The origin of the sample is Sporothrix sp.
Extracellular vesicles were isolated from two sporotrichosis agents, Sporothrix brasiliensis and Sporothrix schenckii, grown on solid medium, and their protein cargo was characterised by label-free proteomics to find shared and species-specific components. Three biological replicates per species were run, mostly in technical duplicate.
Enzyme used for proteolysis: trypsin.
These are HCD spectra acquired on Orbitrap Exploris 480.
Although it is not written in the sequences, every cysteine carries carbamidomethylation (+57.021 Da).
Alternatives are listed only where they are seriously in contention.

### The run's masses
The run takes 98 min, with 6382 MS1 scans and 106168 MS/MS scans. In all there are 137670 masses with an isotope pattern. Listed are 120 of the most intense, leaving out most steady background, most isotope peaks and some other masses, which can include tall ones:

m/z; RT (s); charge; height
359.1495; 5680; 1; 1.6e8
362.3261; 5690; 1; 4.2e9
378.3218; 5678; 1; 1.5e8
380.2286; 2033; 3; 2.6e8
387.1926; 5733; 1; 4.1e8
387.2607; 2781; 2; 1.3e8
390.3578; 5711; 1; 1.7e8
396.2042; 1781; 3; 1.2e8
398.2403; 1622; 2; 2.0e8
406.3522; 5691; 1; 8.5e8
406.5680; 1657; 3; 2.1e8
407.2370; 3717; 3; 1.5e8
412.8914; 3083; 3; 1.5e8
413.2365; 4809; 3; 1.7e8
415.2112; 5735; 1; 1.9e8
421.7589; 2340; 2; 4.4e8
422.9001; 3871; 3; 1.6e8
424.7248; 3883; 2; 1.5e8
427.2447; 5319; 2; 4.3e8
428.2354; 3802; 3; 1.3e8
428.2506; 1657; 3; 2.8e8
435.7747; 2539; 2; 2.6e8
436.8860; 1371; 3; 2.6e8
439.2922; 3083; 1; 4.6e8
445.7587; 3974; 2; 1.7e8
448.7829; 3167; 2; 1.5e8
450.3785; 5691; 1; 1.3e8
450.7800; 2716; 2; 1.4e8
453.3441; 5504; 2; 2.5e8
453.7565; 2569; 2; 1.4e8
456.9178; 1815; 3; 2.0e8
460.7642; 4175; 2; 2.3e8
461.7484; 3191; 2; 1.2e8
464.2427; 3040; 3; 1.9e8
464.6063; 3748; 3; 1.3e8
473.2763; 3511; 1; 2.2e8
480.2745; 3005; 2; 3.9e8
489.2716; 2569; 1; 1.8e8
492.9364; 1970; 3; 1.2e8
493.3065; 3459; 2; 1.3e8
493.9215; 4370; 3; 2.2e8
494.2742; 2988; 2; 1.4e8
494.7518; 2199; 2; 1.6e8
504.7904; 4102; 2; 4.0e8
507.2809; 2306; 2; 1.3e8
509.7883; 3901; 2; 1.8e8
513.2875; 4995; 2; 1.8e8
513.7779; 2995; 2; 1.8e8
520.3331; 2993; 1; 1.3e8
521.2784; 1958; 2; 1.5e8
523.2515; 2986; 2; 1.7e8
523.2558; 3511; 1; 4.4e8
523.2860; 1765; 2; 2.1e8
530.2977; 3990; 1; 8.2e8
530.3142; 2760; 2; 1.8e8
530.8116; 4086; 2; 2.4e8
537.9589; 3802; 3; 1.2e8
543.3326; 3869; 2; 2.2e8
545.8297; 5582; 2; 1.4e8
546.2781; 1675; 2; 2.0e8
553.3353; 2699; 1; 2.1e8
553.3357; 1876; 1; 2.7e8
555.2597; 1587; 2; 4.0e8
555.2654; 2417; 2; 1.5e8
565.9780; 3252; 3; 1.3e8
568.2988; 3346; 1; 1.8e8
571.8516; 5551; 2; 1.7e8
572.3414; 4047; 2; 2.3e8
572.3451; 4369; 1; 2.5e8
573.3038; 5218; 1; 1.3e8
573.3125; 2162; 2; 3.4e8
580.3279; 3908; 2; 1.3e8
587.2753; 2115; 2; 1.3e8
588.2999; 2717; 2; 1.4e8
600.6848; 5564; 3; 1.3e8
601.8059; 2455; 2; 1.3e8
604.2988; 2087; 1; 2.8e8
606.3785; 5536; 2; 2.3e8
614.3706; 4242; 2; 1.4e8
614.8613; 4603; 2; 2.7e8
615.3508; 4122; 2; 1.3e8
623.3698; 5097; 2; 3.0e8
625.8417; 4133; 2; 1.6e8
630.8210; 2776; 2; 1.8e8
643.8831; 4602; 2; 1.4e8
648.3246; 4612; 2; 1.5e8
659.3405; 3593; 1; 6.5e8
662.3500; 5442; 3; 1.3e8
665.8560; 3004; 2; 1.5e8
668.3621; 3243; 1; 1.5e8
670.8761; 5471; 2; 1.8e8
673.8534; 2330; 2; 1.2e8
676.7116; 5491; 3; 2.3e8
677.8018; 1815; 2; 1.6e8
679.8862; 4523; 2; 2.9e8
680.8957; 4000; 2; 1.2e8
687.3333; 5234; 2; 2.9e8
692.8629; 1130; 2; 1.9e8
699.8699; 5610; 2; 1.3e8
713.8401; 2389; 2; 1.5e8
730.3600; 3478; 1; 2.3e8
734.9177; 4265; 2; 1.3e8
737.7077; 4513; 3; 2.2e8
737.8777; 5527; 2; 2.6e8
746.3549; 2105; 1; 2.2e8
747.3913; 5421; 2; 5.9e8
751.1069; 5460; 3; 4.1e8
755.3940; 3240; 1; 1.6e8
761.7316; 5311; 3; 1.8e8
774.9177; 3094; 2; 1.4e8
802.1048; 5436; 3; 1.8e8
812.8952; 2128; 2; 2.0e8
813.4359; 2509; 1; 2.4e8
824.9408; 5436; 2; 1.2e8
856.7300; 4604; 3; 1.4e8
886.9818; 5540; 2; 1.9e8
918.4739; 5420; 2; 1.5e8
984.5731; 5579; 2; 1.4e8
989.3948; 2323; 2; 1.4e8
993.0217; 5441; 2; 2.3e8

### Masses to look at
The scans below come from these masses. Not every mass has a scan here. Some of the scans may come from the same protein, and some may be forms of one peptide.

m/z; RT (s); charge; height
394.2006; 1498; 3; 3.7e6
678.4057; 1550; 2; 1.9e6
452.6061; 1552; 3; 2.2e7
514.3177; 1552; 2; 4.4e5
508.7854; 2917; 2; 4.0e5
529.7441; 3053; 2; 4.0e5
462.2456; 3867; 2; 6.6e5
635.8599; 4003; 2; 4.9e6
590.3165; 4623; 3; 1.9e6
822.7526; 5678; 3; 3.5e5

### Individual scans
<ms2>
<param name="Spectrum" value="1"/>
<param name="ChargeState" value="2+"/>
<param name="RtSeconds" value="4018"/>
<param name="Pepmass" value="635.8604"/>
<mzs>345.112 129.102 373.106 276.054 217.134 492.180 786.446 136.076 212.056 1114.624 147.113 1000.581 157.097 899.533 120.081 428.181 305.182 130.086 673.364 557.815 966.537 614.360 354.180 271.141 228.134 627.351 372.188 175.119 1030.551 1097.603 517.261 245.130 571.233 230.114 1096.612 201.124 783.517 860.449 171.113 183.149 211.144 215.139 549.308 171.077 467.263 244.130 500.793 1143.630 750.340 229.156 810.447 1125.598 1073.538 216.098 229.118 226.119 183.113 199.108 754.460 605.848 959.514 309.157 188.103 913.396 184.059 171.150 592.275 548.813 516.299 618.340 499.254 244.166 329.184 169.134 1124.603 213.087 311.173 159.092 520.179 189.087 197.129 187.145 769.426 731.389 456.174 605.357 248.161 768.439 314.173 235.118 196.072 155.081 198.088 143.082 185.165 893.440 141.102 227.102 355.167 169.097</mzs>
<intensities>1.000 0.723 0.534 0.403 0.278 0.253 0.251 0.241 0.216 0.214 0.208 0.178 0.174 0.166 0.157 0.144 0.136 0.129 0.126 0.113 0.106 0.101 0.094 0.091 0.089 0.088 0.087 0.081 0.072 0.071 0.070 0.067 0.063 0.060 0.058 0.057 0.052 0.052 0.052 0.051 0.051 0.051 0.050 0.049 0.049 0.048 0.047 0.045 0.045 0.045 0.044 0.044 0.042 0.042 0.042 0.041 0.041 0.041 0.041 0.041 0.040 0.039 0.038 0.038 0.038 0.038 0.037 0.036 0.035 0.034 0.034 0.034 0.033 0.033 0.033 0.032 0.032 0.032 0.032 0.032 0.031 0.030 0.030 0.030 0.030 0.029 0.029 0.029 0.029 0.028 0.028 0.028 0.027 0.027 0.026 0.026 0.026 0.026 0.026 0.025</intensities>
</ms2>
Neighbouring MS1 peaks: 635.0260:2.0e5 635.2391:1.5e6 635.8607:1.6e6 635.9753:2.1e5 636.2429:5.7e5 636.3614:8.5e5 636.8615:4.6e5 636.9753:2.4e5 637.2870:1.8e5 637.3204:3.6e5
ID: [Carbamyl]-INTLIRPDGTK
ID confidence: 85%
Source protein: 60S ribosomal protein L25 (RPL25, A0ABP0BVX9, Sporothrix eucalyptigena)
Peak identities: 129.10: a1, 130.09: y1-NH3, 147.11: y1, 157.10: b1, 248.16: y2, 271.14: b2, 305.18: y3, 311.17: internal NTL-H2O, 329.18: internal NTL, 354.18: b3-H2O, 372.19: b3, 467.26: b4-H2O, 499.25: y5-H2O, 500.79: y9++, 517.26: y5, 548.81: y10-H2O++, 557.82: y10++, 627.35: precursor-NH3++, 673.36: y6, 754.46: b6, 768.44: y7-H2O, 769.43: y7-NH3, 786.45: y7, 899.53: y8, 966.54: b8, 1000.58: y9, 1096.61: y10-H2O, 1097.60: y10-NH3, 1114.62: y10, 1124.60: b10, 1125.60: b10 iso1

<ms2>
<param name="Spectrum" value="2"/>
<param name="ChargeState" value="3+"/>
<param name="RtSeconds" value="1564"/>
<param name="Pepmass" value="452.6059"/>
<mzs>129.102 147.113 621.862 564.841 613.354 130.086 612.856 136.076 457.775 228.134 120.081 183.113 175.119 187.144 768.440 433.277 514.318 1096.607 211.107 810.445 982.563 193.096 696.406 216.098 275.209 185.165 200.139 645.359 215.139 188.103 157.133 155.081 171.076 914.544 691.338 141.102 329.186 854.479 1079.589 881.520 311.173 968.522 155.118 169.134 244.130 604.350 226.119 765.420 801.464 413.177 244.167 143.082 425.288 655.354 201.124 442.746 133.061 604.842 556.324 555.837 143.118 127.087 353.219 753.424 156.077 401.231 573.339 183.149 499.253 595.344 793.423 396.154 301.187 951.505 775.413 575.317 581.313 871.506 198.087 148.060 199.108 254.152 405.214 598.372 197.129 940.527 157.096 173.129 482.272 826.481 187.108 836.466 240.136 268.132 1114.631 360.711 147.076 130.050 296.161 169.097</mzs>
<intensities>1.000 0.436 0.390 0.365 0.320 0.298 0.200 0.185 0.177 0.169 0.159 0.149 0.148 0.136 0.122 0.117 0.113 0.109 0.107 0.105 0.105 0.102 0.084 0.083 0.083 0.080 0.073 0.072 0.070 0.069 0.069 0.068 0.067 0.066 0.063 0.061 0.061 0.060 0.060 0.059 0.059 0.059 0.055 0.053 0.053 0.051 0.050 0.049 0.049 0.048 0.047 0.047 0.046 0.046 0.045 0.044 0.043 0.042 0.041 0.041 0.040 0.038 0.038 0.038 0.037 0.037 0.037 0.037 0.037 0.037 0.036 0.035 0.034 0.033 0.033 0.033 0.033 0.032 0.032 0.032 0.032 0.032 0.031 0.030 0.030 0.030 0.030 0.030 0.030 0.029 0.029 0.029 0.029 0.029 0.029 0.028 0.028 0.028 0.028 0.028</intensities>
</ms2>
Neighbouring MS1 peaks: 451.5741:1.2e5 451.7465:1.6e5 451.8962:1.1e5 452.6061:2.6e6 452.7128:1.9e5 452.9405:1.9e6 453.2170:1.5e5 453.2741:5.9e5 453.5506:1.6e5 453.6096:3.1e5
ID: INTLIRPDGTKK
ID confidence: 99%
Source protein: 60S ribosomal protein L25 (RPL25, A0ABP0BVX9, Sporothrix eucalyptigena)
Peak identities: 129.10: y1-H2O, 130.09: y1-NH3, 147.11: y1, 200.14: a2, 211.11: b2-NH3, 228.13: b2, 275.21: y2, 301.19: a3, 311.17: b3-H2O, 329.19: b3, 401.23: y7++, 433.28: y4, 457.78: y8++, 482.27: b9-NH3++, 499.25: internal PDGTK, 514.32: y9++, 555.84: y10-H2O++, 556.32: y10-NH3++, 564.84: y10++, 612.86: y11-H2O++, 613.35: y11-NH3++, 621.86: y11++, 645.36: y6, 801.46: y7, 914.54: y8

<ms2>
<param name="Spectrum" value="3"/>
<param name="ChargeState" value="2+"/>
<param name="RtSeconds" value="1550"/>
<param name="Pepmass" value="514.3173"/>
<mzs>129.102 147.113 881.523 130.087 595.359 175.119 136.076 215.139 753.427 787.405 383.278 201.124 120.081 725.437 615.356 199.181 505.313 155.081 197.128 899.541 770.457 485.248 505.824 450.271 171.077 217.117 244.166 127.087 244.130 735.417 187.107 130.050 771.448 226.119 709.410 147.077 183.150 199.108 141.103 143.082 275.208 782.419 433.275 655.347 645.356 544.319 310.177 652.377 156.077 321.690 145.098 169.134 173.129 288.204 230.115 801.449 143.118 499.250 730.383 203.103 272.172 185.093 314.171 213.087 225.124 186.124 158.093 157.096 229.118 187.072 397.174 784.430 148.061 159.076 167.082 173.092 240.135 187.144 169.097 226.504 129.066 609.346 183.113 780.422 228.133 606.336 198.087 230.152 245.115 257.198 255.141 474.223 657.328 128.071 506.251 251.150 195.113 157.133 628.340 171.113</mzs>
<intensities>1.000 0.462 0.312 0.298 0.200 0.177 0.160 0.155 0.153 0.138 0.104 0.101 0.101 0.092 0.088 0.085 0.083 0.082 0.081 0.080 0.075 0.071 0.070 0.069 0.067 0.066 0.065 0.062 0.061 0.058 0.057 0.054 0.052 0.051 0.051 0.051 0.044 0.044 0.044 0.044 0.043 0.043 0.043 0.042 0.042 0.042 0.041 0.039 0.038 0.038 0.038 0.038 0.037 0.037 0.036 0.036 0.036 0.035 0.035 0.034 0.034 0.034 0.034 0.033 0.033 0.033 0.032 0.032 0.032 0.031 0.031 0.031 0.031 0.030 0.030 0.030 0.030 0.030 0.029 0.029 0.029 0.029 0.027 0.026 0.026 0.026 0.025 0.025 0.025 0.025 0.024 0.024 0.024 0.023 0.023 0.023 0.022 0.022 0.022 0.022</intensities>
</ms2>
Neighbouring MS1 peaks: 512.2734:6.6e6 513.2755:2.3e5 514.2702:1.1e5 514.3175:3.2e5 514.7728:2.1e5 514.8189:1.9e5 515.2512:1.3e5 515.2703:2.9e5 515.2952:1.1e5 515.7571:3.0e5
Against scan 2, the neutral mass is about 328.18 Da lighter. The two peak together, so the shorter may have broken off the longer in the ion source. The peaks in common include scan 2's y1, y2, y4, y6 and y7.
ID: LIRPDGTKK
ID confidence: 99%
Source protein: 60S ribosomal protein L25 (RPL25, A0ABP0BVX9, Sporothrix eucalyptigena)
Peak identities: 129.10: y1-H2O, 130.09: y1-NH3, 147.11: y1, 199.18: a2, 257.20: y2-H2O, 275.21: y2, 383.28: b3, 433.28: y4, 499.25: internal PDGTK, 505.31: precursor-H2O++, 595.36: b5, 628.34: y6-NH3, 645.36: y6, 652.38: b6, 735.42: b7-H2O, 753.43: b7, 784.43: y7-NH3, 801.45: y7, 881.52: b8

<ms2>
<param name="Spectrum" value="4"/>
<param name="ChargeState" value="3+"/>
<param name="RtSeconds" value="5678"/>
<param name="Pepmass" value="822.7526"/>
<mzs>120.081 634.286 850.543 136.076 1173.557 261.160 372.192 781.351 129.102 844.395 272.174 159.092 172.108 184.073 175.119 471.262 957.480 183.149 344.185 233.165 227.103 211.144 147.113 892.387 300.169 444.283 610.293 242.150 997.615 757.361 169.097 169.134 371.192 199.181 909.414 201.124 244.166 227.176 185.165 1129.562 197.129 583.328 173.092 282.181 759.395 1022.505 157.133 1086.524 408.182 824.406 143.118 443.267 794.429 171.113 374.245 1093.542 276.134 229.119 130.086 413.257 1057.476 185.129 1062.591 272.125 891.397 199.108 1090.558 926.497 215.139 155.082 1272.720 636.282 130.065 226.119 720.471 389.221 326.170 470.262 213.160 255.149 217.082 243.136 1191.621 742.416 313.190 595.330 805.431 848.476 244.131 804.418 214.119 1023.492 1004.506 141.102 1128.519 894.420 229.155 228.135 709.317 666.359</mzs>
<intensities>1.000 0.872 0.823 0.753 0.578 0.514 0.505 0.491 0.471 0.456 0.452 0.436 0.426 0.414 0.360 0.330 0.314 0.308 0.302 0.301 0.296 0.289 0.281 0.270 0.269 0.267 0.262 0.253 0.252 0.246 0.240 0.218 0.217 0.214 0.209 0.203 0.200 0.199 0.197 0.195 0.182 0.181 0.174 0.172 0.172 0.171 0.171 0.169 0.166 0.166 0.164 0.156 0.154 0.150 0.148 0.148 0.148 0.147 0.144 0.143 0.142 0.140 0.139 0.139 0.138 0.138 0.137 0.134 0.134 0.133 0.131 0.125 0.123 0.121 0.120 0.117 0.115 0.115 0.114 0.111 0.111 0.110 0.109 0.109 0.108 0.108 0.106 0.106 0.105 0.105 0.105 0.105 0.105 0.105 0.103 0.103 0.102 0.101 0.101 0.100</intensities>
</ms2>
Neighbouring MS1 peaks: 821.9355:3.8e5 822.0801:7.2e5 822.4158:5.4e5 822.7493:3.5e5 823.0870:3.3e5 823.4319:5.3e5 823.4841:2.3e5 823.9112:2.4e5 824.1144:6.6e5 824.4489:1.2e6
ID: WILLDTLGCGLEALQFPECTK isolated at M+2
ID confidence: 99%
Source protein: ATP-binding cassette transporter CGR1 (PDH1, A0ABP0BF73, Sporothrix eucalyptigena)
Peak identities: 120.08: Imm-F, 129.10: y1-H2O, 130.09: y1-NH3, 147.11: y1, 159.09: Imm-W, 272.17: a2, 300.17: b2, 313.19: internal ALQ, 371.19: internal GLEA, 389.22: internal LQF, 413.26: b3, 634.29: y5, 742.42: b6, 781.35: y6, 891.40: y7-H2O, 892.39: y7-NH3, 909.41: y7, 1004.51: y8-H2O, 1022.51: y8, 1093.54: y9, 1129.56: b10

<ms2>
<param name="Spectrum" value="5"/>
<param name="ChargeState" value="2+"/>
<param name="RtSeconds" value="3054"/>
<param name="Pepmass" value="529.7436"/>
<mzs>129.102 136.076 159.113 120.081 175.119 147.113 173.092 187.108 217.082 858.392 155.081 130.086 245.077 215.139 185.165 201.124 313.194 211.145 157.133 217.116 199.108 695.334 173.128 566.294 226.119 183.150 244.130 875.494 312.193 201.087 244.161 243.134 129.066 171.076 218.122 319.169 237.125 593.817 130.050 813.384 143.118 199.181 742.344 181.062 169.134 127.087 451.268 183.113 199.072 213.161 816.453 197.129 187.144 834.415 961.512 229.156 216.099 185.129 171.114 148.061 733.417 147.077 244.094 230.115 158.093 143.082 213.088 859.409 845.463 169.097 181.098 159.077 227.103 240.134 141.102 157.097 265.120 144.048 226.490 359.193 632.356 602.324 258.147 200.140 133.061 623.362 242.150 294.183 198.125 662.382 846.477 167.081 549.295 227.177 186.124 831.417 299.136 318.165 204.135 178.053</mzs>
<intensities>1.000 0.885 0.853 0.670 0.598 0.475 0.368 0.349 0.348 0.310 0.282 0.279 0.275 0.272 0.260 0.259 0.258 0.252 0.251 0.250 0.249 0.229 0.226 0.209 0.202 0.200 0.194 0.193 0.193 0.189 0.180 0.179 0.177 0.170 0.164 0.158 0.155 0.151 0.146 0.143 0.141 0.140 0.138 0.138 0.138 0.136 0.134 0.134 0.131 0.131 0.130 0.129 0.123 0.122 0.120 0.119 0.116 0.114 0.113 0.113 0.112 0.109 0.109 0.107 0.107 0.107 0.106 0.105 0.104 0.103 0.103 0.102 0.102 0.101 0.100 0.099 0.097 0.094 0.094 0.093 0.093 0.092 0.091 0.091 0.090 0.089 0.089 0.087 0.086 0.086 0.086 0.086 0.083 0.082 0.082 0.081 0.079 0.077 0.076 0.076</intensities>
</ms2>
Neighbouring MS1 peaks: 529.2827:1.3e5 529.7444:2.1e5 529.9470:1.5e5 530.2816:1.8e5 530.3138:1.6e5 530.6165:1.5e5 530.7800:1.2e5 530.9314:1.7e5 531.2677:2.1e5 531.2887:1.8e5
ID: AEYEDYLR
ID confidence: 98%
Source protein: L-ornithine N(5)-monooxygenase [NAD(P)H] (SID1, A0ABP0AUU0, Sporothrix eucalyptigena)
Peak identities: 136.08: Imm-Y, 158.09: y1-NH3, 173.09: a2, 175.12: y1, 201.09: b2, 451.27: y3, 566.29: y4, 695.33: y5, 858.39: y6

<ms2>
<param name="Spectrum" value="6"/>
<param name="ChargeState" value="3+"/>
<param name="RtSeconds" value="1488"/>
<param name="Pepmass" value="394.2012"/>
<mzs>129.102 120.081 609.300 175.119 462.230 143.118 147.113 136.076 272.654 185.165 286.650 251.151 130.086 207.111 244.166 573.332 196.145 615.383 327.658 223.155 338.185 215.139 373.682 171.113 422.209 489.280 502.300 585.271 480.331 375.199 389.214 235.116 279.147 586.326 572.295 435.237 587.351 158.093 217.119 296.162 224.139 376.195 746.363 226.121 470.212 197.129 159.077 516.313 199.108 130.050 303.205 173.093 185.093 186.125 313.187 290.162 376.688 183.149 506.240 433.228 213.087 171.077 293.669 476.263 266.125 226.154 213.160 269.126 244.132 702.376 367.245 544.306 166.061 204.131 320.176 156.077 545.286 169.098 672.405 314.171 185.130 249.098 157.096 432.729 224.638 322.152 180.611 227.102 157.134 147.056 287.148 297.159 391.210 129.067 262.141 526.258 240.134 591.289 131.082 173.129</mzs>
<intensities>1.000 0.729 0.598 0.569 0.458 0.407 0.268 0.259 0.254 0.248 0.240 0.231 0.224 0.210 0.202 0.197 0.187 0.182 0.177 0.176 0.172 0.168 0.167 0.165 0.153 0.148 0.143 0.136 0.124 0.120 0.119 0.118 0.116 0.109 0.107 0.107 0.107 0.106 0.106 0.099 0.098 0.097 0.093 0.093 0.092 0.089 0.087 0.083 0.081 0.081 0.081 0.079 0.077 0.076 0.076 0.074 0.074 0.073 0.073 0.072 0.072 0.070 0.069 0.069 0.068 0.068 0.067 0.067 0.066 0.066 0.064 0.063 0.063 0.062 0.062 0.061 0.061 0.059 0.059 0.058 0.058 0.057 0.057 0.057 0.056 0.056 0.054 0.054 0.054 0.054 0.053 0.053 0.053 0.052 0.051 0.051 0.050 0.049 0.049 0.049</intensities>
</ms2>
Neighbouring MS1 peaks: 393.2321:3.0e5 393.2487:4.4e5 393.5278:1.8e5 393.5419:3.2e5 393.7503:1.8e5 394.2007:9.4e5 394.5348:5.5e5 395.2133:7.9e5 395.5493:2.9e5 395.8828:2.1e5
ID: HLSPHFSAER
ID confidence: 99%
Source protein: a variant or close relative of ATP-binding cassette transporter CGR1 (PDH1, A0ABP0BF73, Sporothrix eucalyptigena)
Peak identities: 120.08: Imm-F, 158.09: y1-NH3, 175.12: y1, 223.16: a2, 251.15: b2, 286.65: b5++, 320.18: b3-H2O, 322.15: internal SPH, 338.19: b3, 373.68: y6++, 375.20: y3, 422.21: y7++, 435.24: b4, 462.23: y4, 572.30: b5, 591.29: y5-H2O, 609.30: y5, 746.36: y6

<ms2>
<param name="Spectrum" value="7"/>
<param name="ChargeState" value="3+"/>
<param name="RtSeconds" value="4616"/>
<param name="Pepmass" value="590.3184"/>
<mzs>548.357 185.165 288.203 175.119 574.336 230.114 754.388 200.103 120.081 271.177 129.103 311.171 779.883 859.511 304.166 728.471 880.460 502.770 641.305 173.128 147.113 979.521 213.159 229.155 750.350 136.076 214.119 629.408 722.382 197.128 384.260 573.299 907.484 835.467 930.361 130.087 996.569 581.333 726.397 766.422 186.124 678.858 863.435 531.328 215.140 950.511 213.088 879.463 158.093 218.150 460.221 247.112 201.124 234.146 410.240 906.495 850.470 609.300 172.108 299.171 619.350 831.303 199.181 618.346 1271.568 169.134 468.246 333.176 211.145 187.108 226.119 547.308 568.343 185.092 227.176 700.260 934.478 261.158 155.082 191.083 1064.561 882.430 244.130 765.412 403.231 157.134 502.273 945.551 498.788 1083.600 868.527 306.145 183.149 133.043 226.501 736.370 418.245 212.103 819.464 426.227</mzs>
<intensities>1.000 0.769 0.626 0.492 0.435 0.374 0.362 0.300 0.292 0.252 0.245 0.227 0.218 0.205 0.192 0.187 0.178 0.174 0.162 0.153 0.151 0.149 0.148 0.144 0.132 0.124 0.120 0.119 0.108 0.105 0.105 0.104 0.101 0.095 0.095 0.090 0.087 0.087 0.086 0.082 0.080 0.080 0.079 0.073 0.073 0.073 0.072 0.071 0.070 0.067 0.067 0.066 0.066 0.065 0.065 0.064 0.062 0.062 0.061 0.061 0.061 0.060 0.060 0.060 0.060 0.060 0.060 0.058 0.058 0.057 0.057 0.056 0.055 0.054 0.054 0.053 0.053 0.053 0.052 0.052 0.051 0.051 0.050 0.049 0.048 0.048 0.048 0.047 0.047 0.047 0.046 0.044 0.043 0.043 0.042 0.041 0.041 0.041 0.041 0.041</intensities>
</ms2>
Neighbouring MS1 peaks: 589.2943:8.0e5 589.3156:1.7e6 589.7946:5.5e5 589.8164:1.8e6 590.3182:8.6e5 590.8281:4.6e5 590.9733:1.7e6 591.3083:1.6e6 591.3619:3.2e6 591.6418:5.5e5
ID: AHEIQGNLAILNSFNK
ID confidence: 90%
Source protein: ATP-binding cassette transporter CGR1 (PDH1, A0ABP0BF73, Sporothrix eucalyptigena)
Peak identities: 120.08: Imm-F, 129.10: y1-H2O, 130.09: y1-NH3, 147.11: y1, 226.12: b4++, 244.13: y2-NH3, 261.16: y2, 418.25: y7++, 609.30: y5, 722.38: y6, 750.35: b7, 835.47: y7, 863.44: b8, 906.50: y8, 934.48: b9

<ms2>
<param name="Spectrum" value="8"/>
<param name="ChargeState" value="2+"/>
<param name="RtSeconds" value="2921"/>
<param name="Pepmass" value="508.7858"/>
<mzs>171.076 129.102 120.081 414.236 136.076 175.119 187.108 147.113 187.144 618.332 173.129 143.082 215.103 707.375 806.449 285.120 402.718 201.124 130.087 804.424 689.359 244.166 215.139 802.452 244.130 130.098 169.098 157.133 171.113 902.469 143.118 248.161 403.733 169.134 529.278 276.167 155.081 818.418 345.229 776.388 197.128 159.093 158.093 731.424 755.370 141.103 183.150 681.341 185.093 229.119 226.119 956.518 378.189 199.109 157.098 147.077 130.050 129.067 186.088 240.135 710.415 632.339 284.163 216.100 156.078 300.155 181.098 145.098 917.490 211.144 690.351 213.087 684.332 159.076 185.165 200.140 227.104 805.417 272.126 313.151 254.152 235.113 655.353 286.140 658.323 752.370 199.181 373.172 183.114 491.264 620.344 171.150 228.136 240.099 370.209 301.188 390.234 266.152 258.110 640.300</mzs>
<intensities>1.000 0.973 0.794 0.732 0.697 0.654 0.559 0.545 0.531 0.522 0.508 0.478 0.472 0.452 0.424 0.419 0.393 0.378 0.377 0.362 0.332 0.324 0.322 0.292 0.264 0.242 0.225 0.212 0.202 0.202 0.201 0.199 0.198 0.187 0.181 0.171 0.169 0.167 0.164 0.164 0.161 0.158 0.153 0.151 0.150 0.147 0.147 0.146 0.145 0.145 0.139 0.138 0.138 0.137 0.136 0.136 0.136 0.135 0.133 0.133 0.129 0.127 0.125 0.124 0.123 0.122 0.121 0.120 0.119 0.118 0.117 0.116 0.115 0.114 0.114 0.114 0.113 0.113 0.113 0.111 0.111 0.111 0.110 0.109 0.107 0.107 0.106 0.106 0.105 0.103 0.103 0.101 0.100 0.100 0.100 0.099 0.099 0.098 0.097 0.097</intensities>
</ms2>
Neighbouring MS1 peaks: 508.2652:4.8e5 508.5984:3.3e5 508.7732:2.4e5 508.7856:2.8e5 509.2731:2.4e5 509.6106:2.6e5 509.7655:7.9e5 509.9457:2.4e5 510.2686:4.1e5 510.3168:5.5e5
ID: VDALDIAATK
ID confidence: 80%
Source protein: 60S ribosomal protein L25 (RPL25, A0ABP0BVX9, Sporothrix eucalyptigena), if the peptide is right
Peak identities: 129.10: y1-H2O, 130.09: y1-NH3, 147.11: y1, 187.11: a2, 215.10: b2, 248.16: y2, 286.14: b3, 301.19: y3-H2O, 390.23: y4, 731.42: y7, 917.49: y9

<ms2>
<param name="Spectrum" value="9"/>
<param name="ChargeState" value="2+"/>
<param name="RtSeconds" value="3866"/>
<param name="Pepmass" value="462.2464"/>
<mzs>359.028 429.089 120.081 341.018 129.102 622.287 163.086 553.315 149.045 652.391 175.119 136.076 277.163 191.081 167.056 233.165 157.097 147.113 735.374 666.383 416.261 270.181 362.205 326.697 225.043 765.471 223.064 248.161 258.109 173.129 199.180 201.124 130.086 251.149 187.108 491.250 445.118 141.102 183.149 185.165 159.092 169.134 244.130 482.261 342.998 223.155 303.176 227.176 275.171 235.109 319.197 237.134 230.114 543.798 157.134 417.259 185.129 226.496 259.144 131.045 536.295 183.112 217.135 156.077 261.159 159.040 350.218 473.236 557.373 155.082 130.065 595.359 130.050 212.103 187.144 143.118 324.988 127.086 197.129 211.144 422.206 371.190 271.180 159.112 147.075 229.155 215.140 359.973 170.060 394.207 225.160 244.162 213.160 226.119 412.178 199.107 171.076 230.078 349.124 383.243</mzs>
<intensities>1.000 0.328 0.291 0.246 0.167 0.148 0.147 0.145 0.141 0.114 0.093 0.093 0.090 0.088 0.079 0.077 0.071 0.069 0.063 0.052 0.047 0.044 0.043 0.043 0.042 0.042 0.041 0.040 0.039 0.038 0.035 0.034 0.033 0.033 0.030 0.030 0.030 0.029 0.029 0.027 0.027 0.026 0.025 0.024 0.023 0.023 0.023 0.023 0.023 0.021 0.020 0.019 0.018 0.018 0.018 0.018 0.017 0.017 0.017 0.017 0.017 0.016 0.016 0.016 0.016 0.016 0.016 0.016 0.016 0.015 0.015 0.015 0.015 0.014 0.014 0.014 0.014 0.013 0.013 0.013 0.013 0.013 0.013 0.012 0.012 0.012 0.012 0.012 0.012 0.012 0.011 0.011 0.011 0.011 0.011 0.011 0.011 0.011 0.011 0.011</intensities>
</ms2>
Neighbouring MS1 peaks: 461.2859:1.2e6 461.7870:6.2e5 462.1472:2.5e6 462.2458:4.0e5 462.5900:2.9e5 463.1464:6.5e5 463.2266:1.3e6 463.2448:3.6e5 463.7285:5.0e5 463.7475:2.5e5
ID: [Carbamyl]-DVLAYATK
ID confidence: 40%
Source protein: ATP-binding cassette transporter CGR1 (PDH1, A0ABP0BF73, Sporothrix eucalyptigena), if the peptide is right
Peak identities: 129.10: y1-H2O, 130.09: y1-NH3, 131.05: a1, 136.08: Imm-Y, 147.11: y1, 159.04: b1, 230.11: a2, 248.16: y2, 258.11: b2, 319.20: y3, 371.19: b3, 482.26: y4, 666.38: y6

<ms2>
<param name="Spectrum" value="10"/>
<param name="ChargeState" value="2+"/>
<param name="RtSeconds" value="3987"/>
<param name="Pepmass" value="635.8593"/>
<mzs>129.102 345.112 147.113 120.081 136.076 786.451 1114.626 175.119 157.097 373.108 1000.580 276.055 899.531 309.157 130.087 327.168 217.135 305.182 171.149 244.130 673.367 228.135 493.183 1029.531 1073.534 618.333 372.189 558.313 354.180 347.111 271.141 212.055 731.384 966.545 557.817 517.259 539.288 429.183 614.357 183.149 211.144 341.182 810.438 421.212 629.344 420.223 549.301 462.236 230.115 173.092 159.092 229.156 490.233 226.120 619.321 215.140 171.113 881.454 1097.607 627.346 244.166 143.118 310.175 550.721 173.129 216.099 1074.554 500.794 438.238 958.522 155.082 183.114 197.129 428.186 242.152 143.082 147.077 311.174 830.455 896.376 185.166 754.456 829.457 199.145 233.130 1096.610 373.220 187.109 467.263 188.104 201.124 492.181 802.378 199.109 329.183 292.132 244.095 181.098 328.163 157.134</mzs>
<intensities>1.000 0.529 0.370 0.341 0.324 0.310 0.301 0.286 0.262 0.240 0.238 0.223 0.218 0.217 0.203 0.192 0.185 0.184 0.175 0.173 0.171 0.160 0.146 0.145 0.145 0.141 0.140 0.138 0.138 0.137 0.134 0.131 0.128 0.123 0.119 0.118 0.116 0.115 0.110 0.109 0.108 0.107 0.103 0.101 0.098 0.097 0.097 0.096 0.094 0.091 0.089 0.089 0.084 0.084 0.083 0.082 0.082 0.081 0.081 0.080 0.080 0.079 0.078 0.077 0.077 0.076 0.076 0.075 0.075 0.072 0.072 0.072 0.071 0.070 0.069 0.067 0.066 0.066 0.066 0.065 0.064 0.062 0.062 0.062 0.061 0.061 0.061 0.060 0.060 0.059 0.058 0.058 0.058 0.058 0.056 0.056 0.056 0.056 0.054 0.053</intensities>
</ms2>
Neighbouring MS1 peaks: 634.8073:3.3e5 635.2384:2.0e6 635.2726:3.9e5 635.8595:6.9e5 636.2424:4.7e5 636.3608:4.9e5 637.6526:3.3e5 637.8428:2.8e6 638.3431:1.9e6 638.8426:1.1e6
The same precursor as scan 1. Recurring here: that scan's y5, y6, y7, y8, y9, y9++, y10 and y10++.
ID: [Carbamyl]-INTLIRPDGTK
ID confidence: 85%
Source protein: 60S ribosomal protein L25 (RPL25, A0ABP0BVX9, Sporothrix eucalyptigena)
Peak identities: 129.10: a1, 130.09: y1-NH3, 147.11: y1, 157.10: b1, 271.14: b2, 305.18: y3, 311.17: internal NTL-H2O, 329.18: internal NTL, 354.18: b3-H2O, 372.19: b3, 467.26: b4-H2O, 500.79: y9++, 517.26: y5, 549.30: y10-NH3++, 557.82: y10++, 558.31: y10++ iso1, 627.35: precursor-NH3++, 673.37: y6, 754.46: b6, 786.45: y7, 899.53: y8, 966.55: b8, 1000.58: y9, 1096.61: y10-H2O, 1097.61: y10-NH3, 1114.63: y10

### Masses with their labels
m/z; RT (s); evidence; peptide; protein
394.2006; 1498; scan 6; HLSPHFSAER; a variant or close relative of PDH1
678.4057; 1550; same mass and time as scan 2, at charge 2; INTLIRPDGTKK; RPL25
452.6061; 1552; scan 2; INTLIRPDGTKK; RPL25
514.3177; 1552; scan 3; LIRPDGTKK; RPL25
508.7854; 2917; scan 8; VDALDIAATK (uncertain); RPL25, if the peptide is right
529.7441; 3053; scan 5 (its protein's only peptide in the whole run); AEYEDYLR; SID1 (rests on one peptide)
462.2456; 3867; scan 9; [Carbamyl]-DVLAYATK (only a guess); PDH1, if the peptide is right
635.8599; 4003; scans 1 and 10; [Carbamyl]-INTLIRPDGTK; RPL25
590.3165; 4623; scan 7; AHEIQGNLAILNSFNK; PDH1
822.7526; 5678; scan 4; WILLDTLGCGLEALQFPECTK isolated at M+2; PDH1

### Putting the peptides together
- Scans 1, 2, 3 and 10: 3 peptides of 60S ribosomal protein L25 (RPL25, A0ABP0BVX9, Sporothrix eucalyptigena). These scans cover residues 118-129 of its 151 residues. Scan 8 may belong here too.
- Scans 4, 6 and 7: 3 peptides of ATP-binding cassette transporter CGR1 (PDH1, A0ABP0BF73, Sporothrix eucalyptigena) or of its close relatives. Scan 9 may belong here too.